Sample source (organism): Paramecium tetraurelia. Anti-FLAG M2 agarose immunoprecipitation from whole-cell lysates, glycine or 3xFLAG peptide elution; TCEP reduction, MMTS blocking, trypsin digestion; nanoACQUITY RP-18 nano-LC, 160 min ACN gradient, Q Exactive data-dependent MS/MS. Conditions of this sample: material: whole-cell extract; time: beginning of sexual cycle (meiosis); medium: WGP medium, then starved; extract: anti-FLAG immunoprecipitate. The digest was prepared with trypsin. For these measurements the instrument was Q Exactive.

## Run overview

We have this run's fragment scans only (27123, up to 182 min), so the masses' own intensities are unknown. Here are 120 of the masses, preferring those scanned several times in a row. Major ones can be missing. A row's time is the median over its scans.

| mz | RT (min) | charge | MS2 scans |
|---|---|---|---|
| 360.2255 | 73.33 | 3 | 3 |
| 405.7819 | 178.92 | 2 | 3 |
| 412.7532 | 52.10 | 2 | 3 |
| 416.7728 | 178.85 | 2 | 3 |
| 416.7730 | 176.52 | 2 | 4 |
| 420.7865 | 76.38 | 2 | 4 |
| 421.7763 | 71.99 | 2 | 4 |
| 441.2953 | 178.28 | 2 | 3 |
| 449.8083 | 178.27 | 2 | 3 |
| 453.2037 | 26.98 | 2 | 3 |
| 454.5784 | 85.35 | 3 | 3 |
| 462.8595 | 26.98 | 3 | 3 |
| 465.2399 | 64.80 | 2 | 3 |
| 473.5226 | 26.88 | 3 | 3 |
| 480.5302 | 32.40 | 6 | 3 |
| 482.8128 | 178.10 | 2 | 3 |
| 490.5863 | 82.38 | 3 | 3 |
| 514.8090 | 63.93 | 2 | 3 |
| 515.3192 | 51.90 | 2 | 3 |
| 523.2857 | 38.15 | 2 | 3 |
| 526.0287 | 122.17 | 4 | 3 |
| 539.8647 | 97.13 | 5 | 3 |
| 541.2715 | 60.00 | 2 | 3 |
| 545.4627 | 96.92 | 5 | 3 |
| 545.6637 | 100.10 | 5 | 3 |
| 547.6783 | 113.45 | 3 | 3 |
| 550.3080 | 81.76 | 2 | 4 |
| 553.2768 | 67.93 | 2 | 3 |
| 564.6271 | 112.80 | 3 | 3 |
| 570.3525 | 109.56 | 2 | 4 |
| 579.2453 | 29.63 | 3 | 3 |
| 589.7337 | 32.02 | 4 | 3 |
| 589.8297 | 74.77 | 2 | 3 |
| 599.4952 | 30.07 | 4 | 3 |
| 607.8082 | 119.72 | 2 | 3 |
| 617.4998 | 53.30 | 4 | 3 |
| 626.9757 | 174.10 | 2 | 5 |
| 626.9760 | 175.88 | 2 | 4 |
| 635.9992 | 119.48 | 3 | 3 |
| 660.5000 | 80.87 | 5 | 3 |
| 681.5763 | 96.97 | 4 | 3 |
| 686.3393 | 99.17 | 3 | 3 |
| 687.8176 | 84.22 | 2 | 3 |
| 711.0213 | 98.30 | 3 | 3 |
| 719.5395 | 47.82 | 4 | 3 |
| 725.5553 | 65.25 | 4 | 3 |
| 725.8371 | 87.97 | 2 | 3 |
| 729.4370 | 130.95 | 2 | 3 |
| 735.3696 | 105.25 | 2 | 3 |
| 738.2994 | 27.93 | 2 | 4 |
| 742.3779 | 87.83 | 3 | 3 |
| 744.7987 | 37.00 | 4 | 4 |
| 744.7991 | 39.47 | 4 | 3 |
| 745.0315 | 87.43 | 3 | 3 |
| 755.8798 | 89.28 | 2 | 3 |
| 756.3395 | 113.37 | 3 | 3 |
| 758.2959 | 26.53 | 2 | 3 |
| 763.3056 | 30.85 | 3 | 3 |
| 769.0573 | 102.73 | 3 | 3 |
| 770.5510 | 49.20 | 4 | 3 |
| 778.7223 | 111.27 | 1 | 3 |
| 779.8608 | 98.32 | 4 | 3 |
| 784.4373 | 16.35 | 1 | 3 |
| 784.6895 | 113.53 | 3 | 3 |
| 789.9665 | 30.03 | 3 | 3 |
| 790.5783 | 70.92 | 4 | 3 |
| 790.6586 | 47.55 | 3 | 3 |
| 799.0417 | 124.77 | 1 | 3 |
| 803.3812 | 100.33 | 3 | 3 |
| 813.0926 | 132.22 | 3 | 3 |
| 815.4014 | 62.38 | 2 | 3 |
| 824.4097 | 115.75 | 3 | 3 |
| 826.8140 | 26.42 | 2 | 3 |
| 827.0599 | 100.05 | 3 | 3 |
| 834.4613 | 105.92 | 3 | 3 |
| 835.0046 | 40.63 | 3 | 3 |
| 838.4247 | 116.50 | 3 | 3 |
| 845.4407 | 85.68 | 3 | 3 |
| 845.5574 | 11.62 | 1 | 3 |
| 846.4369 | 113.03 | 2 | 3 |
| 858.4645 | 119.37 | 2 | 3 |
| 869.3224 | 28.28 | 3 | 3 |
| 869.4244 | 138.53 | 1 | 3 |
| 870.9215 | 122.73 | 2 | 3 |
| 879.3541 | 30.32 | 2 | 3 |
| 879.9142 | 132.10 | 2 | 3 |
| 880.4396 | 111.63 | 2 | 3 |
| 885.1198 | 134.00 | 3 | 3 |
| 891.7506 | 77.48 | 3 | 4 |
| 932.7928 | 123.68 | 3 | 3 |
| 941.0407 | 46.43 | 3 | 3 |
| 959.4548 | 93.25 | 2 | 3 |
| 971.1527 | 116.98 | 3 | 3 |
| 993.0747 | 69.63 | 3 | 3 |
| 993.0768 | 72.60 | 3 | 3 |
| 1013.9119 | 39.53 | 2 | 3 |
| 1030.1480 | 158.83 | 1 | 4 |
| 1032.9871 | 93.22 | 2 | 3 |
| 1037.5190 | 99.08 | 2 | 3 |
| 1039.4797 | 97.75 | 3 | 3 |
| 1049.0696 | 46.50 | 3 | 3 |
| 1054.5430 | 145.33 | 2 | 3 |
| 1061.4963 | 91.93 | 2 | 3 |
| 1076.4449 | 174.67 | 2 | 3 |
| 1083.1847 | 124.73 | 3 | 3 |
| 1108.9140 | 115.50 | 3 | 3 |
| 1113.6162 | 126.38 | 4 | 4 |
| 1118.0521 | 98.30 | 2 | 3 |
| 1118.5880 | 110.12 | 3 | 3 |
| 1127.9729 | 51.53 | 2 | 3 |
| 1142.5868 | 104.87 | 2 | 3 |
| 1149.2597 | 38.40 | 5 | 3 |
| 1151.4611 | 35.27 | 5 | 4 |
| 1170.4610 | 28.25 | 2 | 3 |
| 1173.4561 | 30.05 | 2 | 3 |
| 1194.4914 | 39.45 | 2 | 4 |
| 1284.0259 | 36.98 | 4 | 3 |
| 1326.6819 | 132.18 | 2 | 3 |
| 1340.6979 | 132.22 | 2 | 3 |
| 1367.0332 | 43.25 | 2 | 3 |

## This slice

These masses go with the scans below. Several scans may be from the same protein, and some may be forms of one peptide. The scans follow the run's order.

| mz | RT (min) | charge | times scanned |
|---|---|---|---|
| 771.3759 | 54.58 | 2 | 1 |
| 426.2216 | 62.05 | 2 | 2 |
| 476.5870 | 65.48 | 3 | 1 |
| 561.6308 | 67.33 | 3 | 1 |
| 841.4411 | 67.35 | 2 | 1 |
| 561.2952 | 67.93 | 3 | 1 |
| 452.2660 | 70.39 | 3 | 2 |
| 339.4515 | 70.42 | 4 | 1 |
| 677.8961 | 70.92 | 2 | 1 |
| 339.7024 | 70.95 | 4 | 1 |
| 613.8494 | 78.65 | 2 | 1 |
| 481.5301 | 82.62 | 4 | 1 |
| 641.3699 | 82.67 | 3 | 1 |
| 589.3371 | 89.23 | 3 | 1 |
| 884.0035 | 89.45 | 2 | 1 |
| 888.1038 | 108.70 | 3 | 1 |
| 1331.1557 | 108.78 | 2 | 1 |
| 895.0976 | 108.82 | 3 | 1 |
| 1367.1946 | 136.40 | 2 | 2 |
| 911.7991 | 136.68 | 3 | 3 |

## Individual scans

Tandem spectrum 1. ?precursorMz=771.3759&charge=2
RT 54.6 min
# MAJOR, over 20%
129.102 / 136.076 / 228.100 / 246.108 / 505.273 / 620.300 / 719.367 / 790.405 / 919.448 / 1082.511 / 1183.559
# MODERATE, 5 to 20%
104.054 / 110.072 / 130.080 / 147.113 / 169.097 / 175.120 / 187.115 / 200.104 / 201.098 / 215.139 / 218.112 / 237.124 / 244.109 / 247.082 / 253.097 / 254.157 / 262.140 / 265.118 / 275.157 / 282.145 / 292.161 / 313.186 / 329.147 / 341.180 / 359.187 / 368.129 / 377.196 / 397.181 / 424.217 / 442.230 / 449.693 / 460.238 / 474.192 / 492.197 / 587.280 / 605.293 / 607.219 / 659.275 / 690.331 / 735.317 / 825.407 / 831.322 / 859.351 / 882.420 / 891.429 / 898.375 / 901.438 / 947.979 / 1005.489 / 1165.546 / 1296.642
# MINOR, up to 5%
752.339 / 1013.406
ID: SGTLTYEAVDQTTR
Estimated confidence: 99%
Source protein: Succinate--CoA ligase [ADP-forming] subunit alpha, mitochondrial (GSPATT00001403001, A0CWN3)
Matched peaks: y1 (175.120); y4 (505.273); y5 (620.300); y6 (719.367); y7 (790.405); y8 (919.448); y9 (1082.511); y10 (1183.559); y11 (1296.642); b3 (246.108); b5 (460.238); b7 (752.339); b11 (1165.546); y8-H2O (901.438); b3-H2O (228.100); b4-H2O (341.180); b5-H2O (442.230); b6-H2O (605.293); a3 (218.112); int(TL) (215.139); int(TY-CO) (237.124); int(TY) (265.118); Y immonium (136.076)

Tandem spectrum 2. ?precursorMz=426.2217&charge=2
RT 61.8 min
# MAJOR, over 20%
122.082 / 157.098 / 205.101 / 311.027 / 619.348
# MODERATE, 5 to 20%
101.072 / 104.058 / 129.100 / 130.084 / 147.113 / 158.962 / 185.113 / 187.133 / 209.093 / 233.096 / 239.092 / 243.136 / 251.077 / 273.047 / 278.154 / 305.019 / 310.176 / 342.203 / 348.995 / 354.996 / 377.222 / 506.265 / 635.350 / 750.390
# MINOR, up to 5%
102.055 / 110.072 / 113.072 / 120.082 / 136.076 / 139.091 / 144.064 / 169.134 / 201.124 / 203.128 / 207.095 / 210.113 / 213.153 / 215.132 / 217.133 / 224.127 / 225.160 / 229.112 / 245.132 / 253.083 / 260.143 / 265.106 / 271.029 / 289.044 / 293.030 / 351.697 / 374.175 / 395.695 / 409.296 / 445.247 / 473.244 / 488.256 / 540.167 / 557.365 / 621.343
ID: TMLEVMK
Estimated confidence: 99%
Source protein: Succinate--CoA ligase [ADP-forming] subunit alpha, mitochondrial (GSPATT00001403001, A0CWN3)
Matched peaks: y1 (147.113); y2 (278.154); y3 (377.222); y4 (506.265); y5 (619.348); y5++ (310.176); y6 (750.390); b2 (233.096); y2-H2O (260.143); y4-H2O (488.256); a2 (205.101); int(LEV) (342.203); int(MLE) (374.175); int(MLEV) (473.244); E immonium (102.055)

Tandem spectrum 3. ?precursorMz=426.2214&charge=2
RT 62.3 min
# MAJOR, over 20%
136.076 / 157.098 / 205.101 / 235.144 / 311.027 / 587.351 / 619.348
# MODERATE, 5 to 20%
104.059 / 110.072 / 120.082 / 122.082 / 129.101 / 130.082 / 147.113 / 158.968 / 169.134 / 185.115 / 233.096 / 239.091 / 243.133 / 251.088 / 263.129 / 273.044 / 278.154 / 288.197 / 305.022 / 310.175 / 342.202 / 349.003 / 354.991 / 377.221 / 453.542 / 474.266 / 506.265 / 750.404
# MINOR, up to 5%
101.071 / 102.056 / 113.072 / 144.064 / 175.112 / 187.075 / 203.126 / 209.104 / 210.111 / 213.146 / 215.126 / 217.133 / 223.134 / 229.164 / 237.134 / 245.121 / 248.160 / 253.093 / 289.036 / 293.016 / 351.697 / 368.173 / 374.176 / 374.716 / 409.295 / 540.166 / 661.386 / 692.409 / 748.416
The same precursor as scan 2. Shared peaks include that scan's b2, y1, y2, y3, y4, y5 and y5++.
ID: TMLEVMK
Estimated confidence: 99%
Source protein: Succinate--CoA ligase [ADP-forming] subunit alpha, mitochondrial (GSPATT00001403001, A0CWN3)
Matched peaks: y1 (147.113); y2 (278.154); y3 (377.221); y4 (506.265); y5 (619.348); y5++ (310.175); b2 (233.096); y1-H2O (129.101); y4-NH3++ (245.121); a2 (205.101); E immonium (102.056)

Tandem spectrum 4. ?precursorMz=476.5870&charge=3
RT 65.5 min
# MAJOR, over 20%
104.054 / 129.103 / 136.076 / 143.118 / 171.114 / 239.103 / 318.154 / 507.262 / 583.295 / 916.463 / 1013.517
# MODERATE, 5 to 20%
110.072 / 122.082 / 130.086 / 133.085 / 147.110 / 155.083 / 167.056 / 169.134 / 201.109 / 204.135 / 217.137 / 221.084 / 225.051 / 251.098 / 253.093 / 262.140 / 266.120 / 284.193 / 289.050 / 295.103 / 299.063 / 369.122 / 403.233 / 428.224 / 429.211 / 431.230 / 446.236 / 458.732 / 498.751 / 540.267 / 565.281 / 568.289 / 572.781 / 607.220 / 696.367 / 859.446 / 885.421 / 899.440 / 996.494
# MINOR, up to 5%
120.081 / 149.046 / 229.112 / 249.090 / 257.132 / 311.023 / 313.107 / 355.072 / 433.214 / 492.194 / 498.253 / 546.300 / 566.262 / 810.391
ID: IGIMPGYIHQNGK
Estimated confidence: 99%
Source protein: Succinate--CoA ligase [ADP-forming] subunit alpha, mitochondrial (GSPATT00001403001, A0CWN3)
Matched peaks: y1 (147.110); y2 (204.135); y4 (446.236); y5 (583.295); y6 (696.367); y7 (859.446); y8 (916.463); y8++ (458.732); y9 (1013.517); y9++ (507.262); y10++ (572.781); b2 (171.114); b3 (284.193); y1-H2O (129.103); y1-NH3 (130.086); y4-H2O (428.224); y4-NH3 (429.211); y5-NH3 (566.262); y8-NH3 (899.440); y9-NH3 (996.494); y9-NH3++ (498.751); a2 (143.118); int(PG) (155.083); int(PGYI) (431.230); int(PGYIH) (568.289); M immonium (104.054); H immonium (110.072); Y immonium (136.076)

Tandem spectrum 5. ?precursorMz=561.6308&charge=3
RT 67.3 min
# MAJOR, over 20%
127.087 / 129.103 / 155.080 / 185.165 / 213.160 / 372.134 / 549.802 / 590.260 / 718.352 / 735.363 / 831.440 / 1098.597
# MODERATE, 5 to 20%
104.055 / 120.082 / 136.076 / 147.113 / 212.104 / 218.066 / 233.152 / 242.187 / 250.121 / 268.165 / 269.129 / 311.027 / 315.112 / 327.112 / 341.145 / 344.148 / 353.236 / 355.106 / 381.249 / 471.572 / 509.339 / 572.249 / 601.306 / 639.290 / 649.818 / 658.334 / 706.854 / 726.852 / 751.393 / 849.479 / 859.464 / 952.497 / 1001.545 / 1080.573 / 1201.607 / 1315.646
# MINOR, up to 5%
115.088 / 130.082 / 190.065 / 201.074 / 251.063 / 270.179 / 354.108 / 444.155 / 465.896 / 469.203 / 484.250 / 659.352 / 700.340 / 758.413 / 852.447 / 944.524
ID: VIGPNCPGIIKPNECK picked at isotope +1
Estimated confidence: 99%
Source protein: Succinate--CoA ligase [ADP-forming] subunit alpha, mitochondrial (GSPATT00001403001, A0CWN3)
Matched peaks: y1 (147.113); y2 (250.121); y5 (590.260); y6 (718.352); y7 (831.440); y8 (944.524); y9 (1001.545); y10 (1098.597); y10++ (549.802); y11 (1201.607); y11++ (601.306); y12 (1315.646); y12++ (658.334); y13++ (706.854); y13+++ (471.572); y14++ (735.363); b2 (213.160); b3 (270.179); y1-H2O (129.103); y5-H2O (572.249); y6-H2O (700.340); y12-NH3++ (649.818); y14-NH3++ (726.852); a2 (185.165); a3 (242.187); int(GP-CO) (127.087); int(GP) (155.080); int(PN) (212.104); int(IGP) (268.165); int(PNC) (315.112); int(PNE) (341.145); int(GPNC) (372.134); int(PGII) (381.249); int(PNEC) (444.155)

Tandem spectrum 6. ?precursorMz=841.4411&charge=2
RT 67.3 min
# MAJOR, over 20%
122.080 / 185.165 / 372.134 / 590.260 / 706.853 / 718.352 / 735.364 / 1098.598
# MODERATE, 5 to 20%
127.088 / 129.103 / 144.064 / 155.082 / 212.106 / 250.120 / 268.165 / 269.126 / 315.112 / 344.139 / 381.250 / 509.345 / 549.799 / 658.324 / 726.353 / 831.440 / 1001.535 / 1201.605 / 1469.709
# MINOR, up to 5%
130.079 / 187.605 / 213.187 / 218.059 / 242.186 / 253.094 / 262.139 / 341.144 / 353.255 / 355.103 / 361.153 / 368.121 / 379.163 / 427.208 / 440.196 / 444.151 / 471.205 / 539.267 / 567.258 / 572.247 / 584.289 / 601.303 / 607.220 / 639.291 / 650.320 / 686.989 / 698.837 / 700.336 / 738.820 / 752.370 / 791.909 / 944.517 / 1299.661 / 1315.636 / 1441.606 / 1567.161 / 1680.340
ID: VIGPNCPGIIKPNECK
Estimated confidence: 99%
Source protein: Succinate--CoA ligase [ADP-forming] subunit alpha, mitochondrial (GSPATT00001403001, A0CWN3)
Matched peaks: y2 (250.120); y3 (379.163); y5 (590.260); y6 (718.352); y7 (831.440); y8 (944.517); y9 (1001.535); y10 (1098.598); y10++ (549.799); y11 (1201.605); y11++ (601.303); y12 (1315.636); y12++ (658.324); y13++ (706.853); y14 (1469.709); y14++ (735.364); y15++ (791.909); b6 (584.289); y1-H2O (129.103); y3-H2O (361.153); y5-H2O (572.247); y6-H2O (700.336); y14-H2O++ (726.353); b6-NH3 (567.258); a2 (185.165); a3 (242.186); int(GP-CO) (127.088); int(GP) (155.082); int(NC) (218.059); int(IGP) (268.165); int(GPN) (269.126); int(PNC) (315.112); int(PNE) (341.144); int(GPNC) (372.134); int(PGII) (381.250); int(PNEC) (444.151); int(PGIIK) (509.345)

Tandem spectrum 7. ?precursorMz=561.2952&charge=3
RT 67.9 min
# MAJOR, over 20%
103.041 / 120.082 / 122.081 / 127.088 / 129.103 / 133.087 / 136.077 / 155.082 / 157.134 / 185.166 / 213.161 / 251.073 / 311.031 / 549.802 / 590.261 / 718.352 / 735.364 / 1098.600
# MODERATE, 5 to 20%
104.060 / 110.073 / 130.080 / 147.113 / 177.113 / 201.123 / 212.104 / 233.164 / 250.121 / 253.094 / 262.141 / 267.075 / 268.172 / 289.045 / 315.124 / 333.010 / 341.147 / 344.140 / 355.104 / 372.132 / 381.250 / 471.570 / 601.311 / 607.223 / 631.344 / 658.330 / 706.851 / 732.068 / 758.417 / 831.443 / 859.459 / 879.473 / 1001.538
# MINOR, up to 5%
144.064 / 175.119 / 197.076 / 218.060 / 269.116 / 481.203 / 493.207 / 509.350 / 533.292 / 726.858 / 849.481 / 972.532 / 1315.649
The same neutral mass as scan 6, at another charge. The peaks in common include that scan's y9, y10, y10++, y11++, y12, y12++, y13++ and y14++.
ID: VIGPNCPGIIKPNECK
Estimated confidence: 99%
Source protein: Succinate--CoA ligase [ADP-forming] subunit alpha, mitochondrial (GSPATT00001403001, A0CWN3)
Matched peaks: y1 (147.113); y2 (250.121); y4 (493.207); y5 (590.261); y6 (718.352); y7 (831.443); y9 (1001.538); y10 (1098.600); y10++ (549.802); y11++ (601.311); y12 (1315.649); y12++ (658.330); y13++ (706.851); y13+++ (471.570); y14++ (735.364); b2 (213.161); y1-H2O (129.103); y14-NH3++ (726.858); a2 (185.166); int(PNE) (341.147); int(GPNC) (372.132); int(PGII) (381.250)

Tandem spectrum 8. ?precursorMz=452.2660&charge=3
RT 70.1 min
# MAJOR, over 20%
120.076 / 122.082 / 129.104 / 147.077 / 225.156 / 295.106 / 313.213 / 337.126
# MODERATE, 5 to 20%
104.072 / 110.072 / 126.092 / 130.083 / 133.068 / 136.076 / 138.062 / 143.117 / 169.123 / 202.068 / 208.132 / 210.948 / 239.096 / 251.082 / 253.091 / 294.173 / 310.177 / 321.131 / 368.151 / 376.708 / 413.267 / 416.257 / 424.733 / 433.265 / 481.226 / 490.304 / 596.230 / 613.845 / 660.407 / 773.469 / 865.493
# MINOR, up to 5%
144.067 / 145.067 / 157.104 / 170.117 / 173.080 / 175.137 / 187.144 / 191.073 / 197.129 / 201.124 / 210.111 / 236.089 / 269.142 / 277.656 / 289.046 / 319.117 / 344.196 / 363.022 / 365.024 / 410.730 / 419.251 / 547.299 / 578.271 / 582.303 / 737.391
ID: KAGSTHLGLPVFK
Estimated confidence: 90%
Source protein: Succinate--CoA ligase [ADP-forming] subunit alpha, mitochondrial (GSPATT00001403001, A0CWN3)
Matched peaks: y3++ (197.129); y4 (490.304); y6 (660.407); y12++ (613.845); b4 (344.196); b6 (582.303); b8++ (376.708); b9 (865.493); y1-H2O (129.104); b9-NH3++ (424.733); H immonium (110.072)

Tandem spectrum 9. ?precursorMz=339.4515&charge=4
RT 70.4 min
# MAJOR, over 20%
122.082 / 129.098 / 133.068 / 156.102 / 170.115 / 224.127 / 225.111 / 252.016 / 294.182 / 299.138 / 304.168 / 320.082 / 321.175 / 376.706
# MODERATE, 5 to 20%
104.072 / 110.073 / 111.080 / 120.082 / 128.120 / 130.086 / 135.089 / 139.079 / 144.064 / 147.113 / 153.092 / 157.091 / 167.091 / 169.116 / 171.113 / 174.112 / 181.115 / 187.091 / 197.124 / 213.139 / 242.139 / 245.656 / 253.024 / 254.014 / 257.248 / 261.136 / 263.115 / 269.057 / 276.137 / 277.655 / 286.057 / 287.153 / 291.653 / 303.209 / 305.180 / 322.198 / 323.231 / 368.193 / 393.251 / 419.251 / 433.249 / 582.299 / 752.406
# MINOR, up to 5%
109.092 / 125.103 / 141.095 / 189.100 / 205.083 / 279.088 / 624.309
ID: KAGSTHLGLPVFK
Estimated confidence: 99%
Source protein: Succinate--CoA ligase [ADP-forming] subunit alpha, mitochondrial (GSPATT00001403001, A0CWN3)
Matched peaks: y1 (147.113); y2 (294.182); y3 (393.251); y4++ (245.656); b6 (582.299); b6++ (291.653); b8 (752.406); b8++ (376.706); b9++ (433.249); y1-NH3 (130.086); y2-NH3++ (139.079); y6-NH3++ (322.198); b8-NH3++ (368.193); H immonium (110.073); F immonium (120.082)

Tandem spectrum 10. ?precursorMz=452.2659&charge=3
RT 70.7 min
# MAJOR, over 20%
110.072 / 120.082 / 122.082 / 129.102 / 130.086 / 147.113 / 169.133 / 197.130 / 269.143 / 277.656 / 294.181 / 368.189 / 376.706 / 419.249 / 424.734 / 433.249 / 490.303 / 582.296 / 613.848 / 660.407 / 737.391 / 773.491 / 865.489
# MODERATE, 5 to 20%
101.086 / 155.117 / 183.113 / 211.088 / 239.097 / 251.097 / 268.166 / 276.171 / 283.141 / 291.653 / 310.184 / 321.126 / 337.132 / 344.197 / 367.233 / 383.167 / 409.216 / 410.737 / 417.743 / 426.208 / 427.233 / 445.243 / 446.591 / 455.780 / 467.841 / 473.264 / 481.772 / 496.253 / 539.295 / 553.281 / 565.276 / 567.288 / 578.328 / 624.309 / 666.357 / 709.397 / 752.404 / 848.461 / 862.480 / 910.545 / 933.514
The same precursor as scan 8. The peaks in common include scan 8's b4, b6, b8++, b9, y3++, y4, y6 and y12++.
ID: KAGSTHLGLPVFK
Estimated confidence: 99%
Source protein: Succinate--CoA ligase [ADP-forming] subunit alpha, mitochondrial (GSPATT00001403001, A0CWN3)
Matched peaks: y1 (147.113); y2 (294.181); y3++ (197.130); y4 (490.303); y6 (660.407); y7 (773.491); y8 (910.545); y8++ (455.780); y11++ (578.328); y12++ (613.848); b4 (344.197); b5 (445.243); b6 (582.296); b6++ (291.653); b8 (752.404); b8++ (376.706); b9 (865.489); b9++ (433.249); b10++ (481.772); y1-H2O (129.102); y1-NH3 (130.086); y2-H2O (276.171); b2-NH3 (183.113); b5-H2O (427.233); b6-NH3 (565.276); b6-NH3++ (283.141); b8-NH3++ (368.189); b9-NH3 (848.461); b9-NH3++ (424.734); b10-NH3++ (473.264); precursor-NH3+++ (446.591); int(GLP) (268.166); int(GLPV) (367.233); int(GSTH) (383.167); int(THLG) (409.216); H immonium (110.072); F immonium (120.082)

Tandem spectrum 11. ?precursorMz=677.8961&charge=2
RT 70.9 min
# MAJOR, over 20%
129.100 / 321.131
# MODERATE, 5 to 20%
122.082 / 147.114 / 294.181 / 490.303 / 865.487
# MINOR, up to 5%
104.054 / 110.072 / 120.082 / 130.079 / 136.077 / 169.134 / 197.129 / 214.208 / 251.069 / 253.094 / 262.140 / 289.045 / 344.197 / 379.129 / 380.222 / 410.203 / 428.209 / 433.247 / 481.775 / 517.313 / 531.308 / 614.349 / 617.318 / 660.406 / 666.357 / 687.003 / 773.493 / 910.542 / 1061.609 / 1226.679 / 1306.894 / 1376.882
The same neutral mass as scan 9, in a different charge state. Recurring here: that scan's b9++, y1 and y2.
ID: KAGSTHLGLPVFK
Estimated confidence: 99%
Source protein: Succinate--CoA ligase [ADP-forming] subunit alpha, mitochondrial (GSPATT00001403001, A0CWN3)
Matched peaks: y1 (147.114); y2 (294.181); y4 (490.303); y6 (660.406); y7 (773.493); y8 (910.542); y12 (1226.679); b4 (344.197); b9 (865.487); b9++ (433.247); b10++ (481.775); b11 (1061.609); b11++ (531.308); b5-NH3 (428.209); H immonium (110.072); F immonium (120.082)

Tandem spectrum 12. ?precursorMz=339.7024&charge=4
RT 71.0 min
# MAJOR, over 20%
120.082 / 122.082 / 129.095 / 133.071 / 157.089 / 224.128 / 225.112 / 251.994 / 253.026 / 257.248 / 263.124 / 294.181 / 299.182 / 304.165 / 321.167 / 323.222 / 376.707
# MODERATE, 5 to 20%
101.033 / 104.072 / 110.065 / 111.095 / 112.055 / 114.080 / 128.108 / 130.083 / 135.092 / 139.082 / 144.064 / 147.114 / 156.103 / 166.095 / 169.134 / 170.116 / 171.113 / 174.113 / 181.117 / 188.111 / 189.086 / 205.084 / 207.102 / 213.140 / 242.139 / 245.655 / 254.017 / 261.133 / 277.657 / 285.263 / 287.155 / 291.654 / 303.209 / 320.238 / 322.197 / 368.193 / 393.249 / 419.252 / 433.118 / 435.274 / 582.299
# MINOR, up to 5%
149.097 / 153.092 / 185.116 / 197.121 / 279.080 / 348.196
ID: KAGSTHLGLPVFK picked at isotope +1
Estimated confidence: 99%
Source protein: Succinate--CoA ligase [ADP-forming] subunit alpha, mitochondrial (GSPATT00001403001, A0CWN3)
Matched peaks: y1 (147.114); y2 (294.181); y3 (393.249); y4++ (245.655); b6 (582.299); b6++ (291.654); b7++ (348.196); b8++ (376.707); y2-NH3++ (139.082); y6-NH3++ (322.197); b8-NH3++ (368.193); F immonium (120.082)

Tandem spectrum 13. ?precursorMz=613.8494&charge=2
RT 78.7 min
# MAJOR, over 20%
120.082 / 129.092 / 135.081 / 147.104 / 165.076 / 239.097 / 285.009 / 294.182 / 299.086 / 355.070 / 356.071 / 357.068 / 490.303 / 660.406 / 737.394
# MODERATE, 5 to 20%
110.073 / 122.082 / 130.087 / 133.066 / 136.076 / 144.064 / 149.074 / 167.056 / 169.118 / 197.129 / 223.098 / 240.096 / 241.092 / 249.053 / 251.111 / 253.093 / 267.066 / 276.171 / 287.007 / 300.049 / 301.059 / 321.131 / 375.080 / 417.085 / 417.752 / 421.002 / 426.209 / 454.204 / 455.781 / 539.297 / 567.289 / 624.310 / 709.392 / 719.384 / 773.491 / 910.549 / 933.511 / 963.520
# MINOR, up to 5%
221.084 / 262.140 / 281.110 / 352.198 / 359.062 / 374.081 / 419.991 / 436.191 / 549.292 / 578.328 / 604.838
Compared with scan 10, this peptide measures about 128.09 Da lighter. The peaks in common include scan 10's y2, y4, y6, y7, y8, y8++ and y11++. Moved by the same mass: scan 10's b6 to 454.204 (b5 here), b8 to 624.310 (b7 here), b9 to 737.394 (b8 here).
ID: AGSTHLGLPVFK
Estimated confidence: 99%
Source protein: Succinate--CoA ligase [ADP-forming] subunit alpha, mitochondrial (GSPATT00001403001, A0CWN3)
Matched peaks: y2 (294.182); y4 (490.303); y6 (660.406); y7 (773.491); y8 (910.549); y8++ (455.781); y11++ (578.328); b5 (454.204); b6 (567.289); b7 (624.310); b8 (737.394); b10 (933.511); y1-NH3 (130.087); y2-H2O (276.171); b5-H2O (436.191); b8-H2O (719.384); a5 (426.209); a6 (539.297); precursor-H2O++ (604.838); int(THL) (352.198); H immonium (110.073); F immonium (120.082)

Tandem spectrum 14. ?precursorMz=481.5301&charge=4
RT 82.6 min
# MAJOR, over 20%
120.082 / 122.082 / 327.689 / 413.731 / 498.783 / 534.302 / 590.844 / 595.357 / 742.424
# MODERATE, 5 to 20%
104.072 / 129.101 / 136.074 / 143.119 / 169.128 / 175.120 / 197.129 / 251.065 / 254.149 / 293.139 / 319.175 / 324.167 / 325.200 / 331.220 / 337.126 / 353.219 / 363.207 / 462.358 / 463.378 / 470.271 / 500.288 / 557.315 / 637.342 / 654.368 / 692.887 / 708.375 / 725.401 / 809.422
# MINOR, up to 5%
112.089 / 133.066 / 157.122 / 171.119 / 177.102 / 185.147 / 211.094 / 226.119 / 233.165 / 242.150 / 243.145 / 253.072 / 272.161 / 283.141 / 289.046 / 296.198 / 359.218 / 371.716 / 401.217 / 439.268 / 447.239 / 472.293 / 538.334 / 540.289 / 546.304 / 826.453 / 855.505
ID: NKPVVGFIAGITAPPERR picked at isotope +1
Estimated confidence: 99%
Source protein: Succinate--CoA ligase [ADP-forming] subunit alpha, mitochondrial (GSPATT00001403001, A0CWN3)
Matched peaks: y1 (175.120); y2 (331.220); y4 (557.315); y5 (654.368); y5++ (327.689); y6 (725.401); y6++ (363.207); y7 (826.453); y7++ (413.731); y8++ (470.271); y9++ (498.783); y10++ (534.302); y11++ (590.844); y13++ (692.887); b2 (243.145); b4 (439.268); b5 (538.334); b6 (595.357); b7 (742.424); b7++ (371.716); b8 (855.505); y4-NH3 (540.289); y5-NH3 (637.342); y5-NH3++ (319.175); y6-NH3 (708.375); y7-NH3 (809.422); b2-NH3 (226.119); int(PV) (197.129); int(IAG) (242.150); int(GIT-H2O) (254.149); int(GIT) (272.161); int(PVV) (296.198); int(PVVG) (353.219); int(PVVGF) (500.288); F immonium (120.082)

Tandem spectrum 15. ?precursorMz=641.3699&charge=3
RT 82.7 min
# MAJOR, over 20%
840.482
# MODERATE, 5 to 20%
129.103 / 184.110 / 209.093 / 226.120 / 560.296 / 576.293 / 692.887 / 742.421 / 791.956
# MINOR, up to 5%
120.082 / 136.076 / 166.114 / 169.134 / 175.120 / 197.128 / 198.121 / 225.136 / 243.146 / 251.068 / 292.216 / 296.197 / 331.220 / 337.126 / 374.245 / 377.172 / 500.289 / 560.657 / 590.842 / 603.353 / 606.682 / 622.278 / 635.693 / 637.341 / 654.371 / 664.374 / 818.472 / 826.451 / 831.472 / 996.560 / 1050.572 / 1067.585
ID: NKPVVGFIAGITAPPERR
Estimated confidence: 99%
Source protein: Succinate--CoA ligase [ADP-forming] subunit alpha, mitochondrial (GSPATT00001403001, A0CWN3)
Matched peaks: y1 (175.120); y2 (331.220); y2++ (166.114); y5 (654.371); y7 (826.451); y9 (996.560); y10 (1067.585); y11++ (590.842); y12++ (664.374); y13++ (692.887); y15++ (791.956); y16++ (840.482); y16+++ (560.657); y17+++ (603.353); b2 (243.146); b7 (742.421); y5-NH3 (637.341); y10-NH3 (1050.572); y16-H2O++ (831.472); b2-H2O (225.136); b2-NH3 (226.120); precursor-NH3+++ (635.693); int(PV-CO) (169.134); int(PV) (197.128); int(PVV) (296.197); int(PVVGF) (500.289); F immonium (120.082)

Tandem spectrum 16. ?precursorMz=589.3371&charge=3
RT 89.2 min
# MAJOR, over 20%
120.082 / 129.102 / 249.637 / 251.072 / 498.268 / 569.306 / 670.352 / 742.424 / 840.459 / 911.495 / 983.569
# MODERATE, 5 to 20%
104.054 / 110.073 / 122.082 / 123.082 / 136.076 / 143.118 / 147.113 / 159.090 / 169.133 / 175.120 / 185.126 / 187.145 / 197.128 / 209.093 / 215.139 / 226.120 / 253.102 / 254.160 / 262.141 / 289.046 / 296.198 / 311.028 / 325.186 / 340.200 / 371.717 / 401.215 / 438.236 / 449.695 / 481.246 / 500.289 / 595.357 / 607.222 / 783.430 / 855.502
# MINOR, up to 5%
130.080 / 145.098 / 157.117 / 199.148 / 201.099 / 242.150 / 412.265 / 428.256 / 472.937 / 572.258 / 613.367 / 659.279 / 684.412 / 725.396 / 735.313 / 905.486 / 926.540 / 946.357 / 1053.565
Relative to scan 15, the neutral mass is about 156.10 Da lighter. The peaks in common include scan 15's b7 and y1. Moved by the same mass: scan 15's y5 to 498.268 (y4 here), y7 to 670.352 (y6 here), y9 to 840.459 (y8 here), y10 to 911.495 (y9 here).
ID: NKPVVGFIAGITAPPER
Estimated confidence: 99%
Source protein: Succinate--CoA ligase [ADP-forming] subunit alpha, mitochondrial (GSPATT00001403001, A0CWN3)
Matched peaks: y1 (175.120); y3 (401.215); y4 (498.268); y4++ (249.637); y5 (569.306); y6 (670.352); y7 (783.430); y8 (840.459); y9 (911.495); b3 (340.200); b6 (595.357); b7 (742.424); b7++ (371.717); b8 (855.502); b8++ (428.256); b9 (926.540); b10 (983.569); y4-NH3 (481.246); b2-NH3 (226.120); b7-NH3 (725.396); int(PV-CO) (169.133); int(IT-CO) (187.145); int(PV) (197.128); int(IT) (215.139); int(IAG) (242.150); int(PVV) (296.198); int(PVVGF) (500.289); int(PVVGFI) (613.367); F immonium (120.082)

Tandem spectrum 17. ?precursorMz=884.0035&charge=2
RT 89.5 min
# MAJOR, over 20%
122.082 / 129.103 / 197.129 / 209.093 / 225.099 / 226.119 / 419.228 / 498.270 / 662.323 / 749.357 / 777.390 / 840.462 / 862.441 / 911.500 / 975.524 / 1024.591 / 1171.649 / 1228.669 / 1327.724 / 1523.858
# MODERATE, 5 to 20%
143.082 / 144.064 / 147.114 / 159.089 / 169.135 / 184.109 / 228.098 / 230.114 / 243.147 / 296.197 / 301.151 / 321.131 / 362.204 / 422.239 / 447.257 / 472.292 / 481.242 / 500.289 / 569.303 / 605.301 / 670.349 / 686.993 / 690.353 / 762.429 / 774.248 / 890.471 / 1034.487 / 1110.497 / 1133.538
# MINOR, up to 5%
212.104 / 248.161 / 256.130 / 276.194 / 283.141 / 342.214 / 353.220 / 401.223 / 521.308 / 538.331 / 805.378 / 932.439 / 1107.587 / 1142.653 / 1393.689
ID: NKPVVGFIAGITAPPER picked at isotope +1
Estimated confidence: 99%
Source protein: Succinate--CoA ligase [ADP-forming] subunit alpha, mitochondrial (GSPATT00001403001, A0CWN3)
Matched peaks: y4 (498.270); y5 (569.303); y6 (670.349); y8 (840.462); y9 (911.500); y10 (1024.591); y11 (1171.649); y12 (1228.669); y13 (1327.724); y15 (1523.858); y15++ (762.429); b2 (243.147); b5 (538.331); y4-NH3 (481.242); b2-NH3 (226.119); b4-NH3 (422.239); b5-NH3 (521.308); int(PV-CO) (169.135); int(PV) (197.129); int(PVV) (296.197); int(PVVG) (353.220); int(PVVGF) (500.289)

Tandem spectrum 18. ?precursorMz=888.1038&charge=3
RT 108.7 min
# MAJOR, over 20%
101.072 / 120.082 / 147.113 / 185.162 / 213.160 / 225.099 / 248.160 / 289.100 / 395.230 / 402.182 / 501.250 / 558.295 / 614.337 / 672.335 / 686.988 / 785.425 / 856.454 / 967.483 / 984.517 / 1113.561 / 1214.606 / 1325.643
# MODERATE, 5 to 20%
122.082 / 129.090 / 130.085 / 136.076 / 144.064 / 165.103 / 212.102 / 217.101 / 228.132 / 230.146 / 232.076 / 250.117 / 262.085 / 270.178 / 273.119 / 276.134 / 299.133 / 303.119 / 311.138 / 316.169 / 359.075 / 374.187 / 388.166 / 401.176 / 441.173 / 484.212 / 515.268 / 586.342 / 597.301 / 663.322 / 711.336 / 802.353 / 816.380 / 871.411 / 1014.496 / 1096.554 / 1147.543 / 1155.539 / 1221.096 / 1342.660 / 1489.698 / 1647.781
ID: VICQGITGNQGTFQTEQALNYFTK picked at isotope +1
Estimated confidence: 98%
Source protein: Succinate--CoA ligase [ADP-forming] subunit alpha, mitochondrial (GSPATT00001403001, A0CWN3)
Matched peaks: y1 (147.113); y2 (248.160); y3 (395.230); y4 (558.295); y5 (672.335); y6 (785.425); y7 (856.454); y8 (984.517); y9 (1113.561); y10 (1214.606); y11 (1342.660); y14 (1647.781); b2 (213.160); b3 (316.169); b5 (501.250); b6 (614.337); b10 (1014.496); y1-NH3 (130.085); y8-NH3 (967.483); y11-NH3 (1325.643); y11-NH3++ (663.322); b6-NH3 (597.301); b12-NH3 (1155.539); a2 (185.162); a6 (586.342); int(IC) (217.101); int(CQ) (232.076); int(TGN) (273.119); int(FQ) (276.134); int(CQG) (289.100); int(YF) (311.138); int(TGNQ) (401.176); int(ICQG) (402.182); Q immonium (101.072); F immonium (120.082); Y immonium (136.076)

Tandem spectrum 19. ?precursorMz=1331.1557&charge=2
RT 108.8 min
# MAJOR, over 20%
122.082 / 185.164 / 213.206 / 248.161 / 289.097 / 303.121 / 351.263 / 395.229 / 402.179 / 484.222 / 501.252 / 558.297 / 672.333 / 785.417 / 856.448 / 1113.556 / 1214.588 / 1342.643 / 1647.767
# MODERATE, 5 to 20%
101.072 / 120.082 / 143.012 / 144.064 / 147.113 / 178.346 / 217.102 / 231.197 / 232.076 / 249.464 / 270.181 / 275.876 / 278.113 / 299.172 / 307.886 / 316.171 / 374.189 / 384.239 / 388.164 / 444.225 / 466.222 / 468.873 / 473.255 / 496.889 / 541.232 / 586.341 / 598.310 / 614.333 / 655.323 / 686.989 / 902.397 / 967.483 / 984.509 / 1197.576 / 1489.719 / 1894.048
ID: VICQGITGNQGTFQTEQALNYFTK
Estimated confidence: 99%
Source protein: Succinate--CoA ligase [ADP-forming] subunit alpha, mitochondrial (GSPATT00001403001, A0CWN3)
Matched peaks: y1 (147.113); y2 (248.161); y3 (395.229); y4 (558.297); y5 (672.333); y6 (785.417); y7 (856.448); y8 (984.509); y9 (1113.556); y10 (1214.588); y11 (1342.643); y12 (1489.719); b3 (316.171); b4 (444.225); b5 (501.252); b6 (614.333); y8-NH3 (967.483); y10-NH3 (1197.576); b5-NH3 (484.222); a2 (185.164); a5 (473.255); a6 (586.341); int(IC) (217.102); int(CQ) (232.076); int(NY) (278.113); int(CQG) (289.097); int(QGI) (299.172); int(ICQG) (402.179); Q immonium (101.072); F immonium (120.082)

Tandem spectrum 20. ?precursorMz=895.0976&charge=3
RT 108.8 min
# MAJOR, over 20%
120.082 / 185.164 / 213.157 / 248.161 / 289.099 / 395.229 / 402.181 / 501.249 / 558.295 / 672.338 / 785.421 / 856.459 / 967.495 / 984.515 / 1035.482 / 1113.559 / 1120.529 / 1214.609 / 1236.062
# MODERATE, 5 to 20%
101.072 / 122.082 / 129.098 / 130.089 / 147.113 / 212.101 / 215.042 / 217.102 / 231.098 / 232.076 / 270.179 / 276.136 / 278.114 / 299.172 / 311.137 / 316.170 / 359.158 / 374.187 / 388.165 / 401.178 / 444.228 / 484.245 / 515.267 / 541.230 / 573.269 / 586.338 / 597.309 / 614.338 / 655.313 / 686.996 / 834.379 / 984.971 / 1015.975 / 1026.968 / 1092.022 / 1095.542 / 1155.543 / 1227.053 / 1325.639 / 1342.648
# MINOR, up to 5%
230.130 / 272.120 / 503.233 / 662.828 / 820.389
ID: unidentified

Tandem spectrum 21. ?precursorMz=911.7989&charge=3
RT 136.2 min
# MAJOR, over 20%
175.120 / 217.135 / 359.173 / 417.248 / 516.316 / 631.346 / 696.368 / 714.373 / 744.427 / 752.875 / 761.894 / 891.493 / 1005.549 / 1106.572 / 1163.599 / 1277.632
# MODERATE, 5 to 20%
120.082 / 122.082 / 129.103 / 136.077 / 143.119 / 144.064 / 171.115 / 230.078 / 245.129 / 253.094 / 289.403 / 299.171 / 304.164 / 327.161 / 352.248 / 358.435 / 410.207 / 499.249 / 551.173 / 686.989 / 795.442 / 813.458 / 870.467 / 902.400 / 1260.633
ID: AGLGQSTVVGIGGDPFNGTNFIDVLER
Estimated confidence: 99%
Source protein: Succinate--CoA ligase [ADP-forming] subunit alpha, mitochondrial (GSPATT00001403001, A0CWN3)
Matched peaks: y1 (175.120); y2 (304.164); y3 (417.248); y4 (516.316); y5 (631.346); y6 (744.427); y7 (891.493); y8 (1005.549); y9 (1106.572); y10 (1163.599); y11 (1277.632); b4 (299.171); b8 (714.373); b9 (813.458); b10 (870.467); y11-NH3 (1260.633); y13-NH3++ (752.875); b5-NH3 (410.207); b8-H2O (696.368); b9-H2O (795.442); int(GL-CO) (143.119); int(GL) (171.115); int(PF-CO) (217.135); int(GGD) (230.078); int(PF) (245.129); int(PFN) (359.173); F immonium (120.082)

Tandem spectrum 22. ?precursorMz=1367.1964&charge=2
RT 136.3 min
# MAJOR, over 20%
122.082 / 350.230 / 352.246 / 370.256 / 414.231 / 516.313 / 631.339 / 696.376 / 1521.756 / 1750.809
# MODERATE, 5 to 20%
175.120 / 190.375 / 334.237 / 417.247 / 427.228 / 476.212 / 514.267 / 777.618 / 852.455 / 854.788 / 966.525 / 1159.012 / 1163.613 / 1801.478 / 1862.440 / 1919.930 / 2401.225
The same neutral mass as scan 21, in a different charge state and at about the same time. The peaks in common include scan 21's y1, y3, y4, y5 and y10.
ID: AGLGQSTVVGIGGDPFNGTNFIDVLER
Estimated confidence: 90%
Source protein: Succinate--CoA ligase [ADP-forming] subunit alpha, mitochondrial (GSPATT00001403001, A0CWN3)
Matched peaks: y1 (175.120); y3 (417.247); y4 (516.313); y5 (631.339); y10 (1163.613); y13 (1521.756); y16 (1750.809); b5 (427.228); b6 (514.267); b8-H2O (696.376); b10-H2O (852.455); b11-NH3 (966.525)

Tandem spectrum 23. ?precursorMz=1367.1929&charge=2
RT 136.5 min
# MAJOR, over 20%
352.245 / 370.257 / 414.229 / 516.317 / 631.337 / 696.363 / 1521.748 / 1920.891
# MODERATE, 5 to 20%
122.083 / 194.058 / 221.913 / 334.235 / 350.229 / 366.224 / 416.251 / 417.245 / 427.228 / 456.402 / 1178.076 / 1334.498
The same neutral mass as scan 21, at another charge and at about the same time. Recurring here: scan 21's y3, y4 and y5.
ID: AGLGQSTVVGIGGDPFNGTNFIDVLER
Estimated confidence: 60%
Other possibilities: another sequence or form [40%]
Source protein: Succinate--CoA ligase [ADP-forming] subunit alpha, mitochondrial (GSPATT00001403001, A0CWN3), if the peptide is right
Matched peaks: y3 (417.245); y4 (516.317); y5 (631.337); y13 (1521.748); b5 (427.228); b8-H2O (696.363)

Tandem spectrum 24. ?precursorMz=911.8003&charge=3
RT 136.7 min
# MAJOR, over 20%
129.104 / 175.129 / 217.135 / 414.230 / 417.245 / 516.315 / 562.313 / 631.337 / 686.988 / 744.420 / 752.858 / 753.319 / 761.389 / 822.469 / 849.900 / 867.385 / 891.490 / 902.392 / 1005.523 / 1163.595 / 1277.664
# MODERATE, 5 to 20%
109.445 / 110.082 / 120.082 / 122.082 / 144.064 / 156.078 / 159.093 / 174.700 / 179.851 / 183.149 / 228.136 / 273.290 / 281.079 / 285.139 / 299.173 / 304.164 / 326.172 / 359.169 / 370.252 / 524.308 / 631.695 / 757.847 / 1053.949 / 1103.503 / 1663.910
The same neutral mass as scan 22, in a different charge state and at about the same time. The peaks in common include that scan's y3, y4, y5 and y10.
ID: AGLGQSTVVGIGGDPFNGTNFIDVLER
Estimated confidence: 90%
Source protein: Succinate--CoA ligase [ADP-forming] subunit alpha, mitochondrial (GSPATT00001403001, A0CWN3)
Matched peaks: y2 (304.164); y3 (417.245); y4 (516.315); y5 (631.337); y6 (744.420); y7 (891.490); y8 (1005.523); y10 (1163.595); y11 (1277.664); y13++ (761.389); b4 (299.173); int(GLG) (228.136); int(PFN) (359.169); F immonium (120.082)

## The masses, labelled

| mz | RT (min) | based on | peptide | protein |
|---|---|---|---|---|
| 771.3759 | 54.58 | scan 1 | SGTLTYEAVDQTTR | Succinate--CoA ligase [ADP-forming] subunit alpha, mitochondrial (A0CWN3) |
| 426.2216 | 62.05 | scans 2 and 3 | TMLEVMK | Succinate--CoA ligase [ADP-forming] subunit alpha, mitochondrial (A0CWN3) |
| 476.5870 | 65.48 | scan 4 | IGIMPGYIHQNGK | Succinate--CoA ligase [ADP-forming] subunit alpha, mitochondrial (A0CWN3) |
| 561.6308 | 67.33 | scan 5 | VIGPNCPGIIKPNECK picked at isotope +1 | Succinate--CoA ligase [ADP-forming] subunit alpha, mitochondrial (A0CWN3) |
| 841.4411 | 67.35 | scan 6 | VIGPNCPGIIKPNECK | Succinate--CoA ligase [ADP-forming] subunit alpha, mitochondrial (A0CWN3) |
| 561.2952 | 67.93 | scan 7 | VIGPNCPGIIKPNECK | Succinate--CoA ligase [ADP-forming] subunit alpha, mitochondrial (A0CWN3) |
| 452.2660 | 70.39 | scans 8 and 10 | KAGSTHLGLPVFK | Succinate--CoA ligase [ADP-forming] subunit alpha, mitochondrial (A0CWN3) |
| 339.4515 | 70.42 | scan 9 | KAGSTHLGLPVFK | Succinate--CoA ligase [ADP-forming] subunit alpha, mitochondrial (A0CWN3) |
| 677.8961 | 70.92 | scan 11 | KAGSTHLGLPVFK | Succinate--CoA ligase [ADP-forming] subunit alpha, mitochondrial (A0CWN3) |
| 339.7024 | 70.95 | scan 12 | KAGSTHLGLPVFK picked at isotope +1 | Succinate--CoA ligase [ADP-forming] subunit alpha, mitochondrial (A0CWN3) |
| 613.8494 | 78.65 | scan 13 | AGSTHLGLPVFK | Succinate--CoA ligase [ADP-forming] subunit alpha, mitochondrial (A0CWN3) |
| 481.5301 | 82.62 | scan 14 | NKPVVGFIAGITAPPERR picked at isotope +1 | Succinate--CoA ligase [ADP-forming] subunit alpha, mitochondrial (A0CWN3) |
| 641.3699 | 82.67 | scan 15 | NKPVVGFIAGITAPPERR | Succinate--CoA ligase [ADP-forming] subunit alpha, mitochondrial (A0CWN3) |
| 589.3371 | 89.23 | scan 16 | NKPVVGFIAGITAPPER | Succinate--CoA ligase [ADP-forming] subunit alpha, mitochondrial (A0CWN3) |
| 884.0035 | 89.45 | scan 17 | NKPVVGFIAGITAPPER picked at isotope +1 | Succinate--CoA ligase [ADP-forming] subunit alpha, mitochondrial (A0CWN3) |
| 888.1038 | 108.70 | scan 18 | VICQGITGNQGTFQTEQALNYFTK picked at isotope +1 | Succinate--CoA ligase [ADP-forming] subunit alpha, mitochondrial (A0CWN3) |
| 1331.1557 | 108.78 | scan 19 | VICQGITGNQGTFQTEQALNYFTK | Succinate--CoA ligase [ADP-forming] subunit alpha, mitochondrial (A0CWN3) |
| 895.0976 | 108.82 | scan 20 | unassigned | - |
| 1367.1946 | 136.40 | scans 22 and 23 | AGLGQSTVVGIGGDPFNGTNFIDVLER | Succinate--CoA ligase [ADP-forming] subunit alpha, mitochondrial (A0CWN3) |
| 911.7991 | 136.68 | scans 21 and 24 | AGLGQSTVVGIGGDPFNGTNFIDVLER | Succinate--CoA ligase [ADP-forming] subunit alpha, mitochondrial (A0CWN3) |

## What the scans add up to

- Scans 1, 2, 3, 4, 5, 6, 7, 8, 9, 10, 11, 12, 13, 14, 15, 16, 17, 18, 19, 21, 22 and 24: 10 peptides of Succinate--CoA ligase [ADP-forming] subunit alpha, mitochondrial (GSPATT00001403001, A0CWN3). These scans cover residues 51-74, 83-95, 160-188, 195-235, 270-287 and 326-332 of its 337 residues. Scan 23 may belong here too.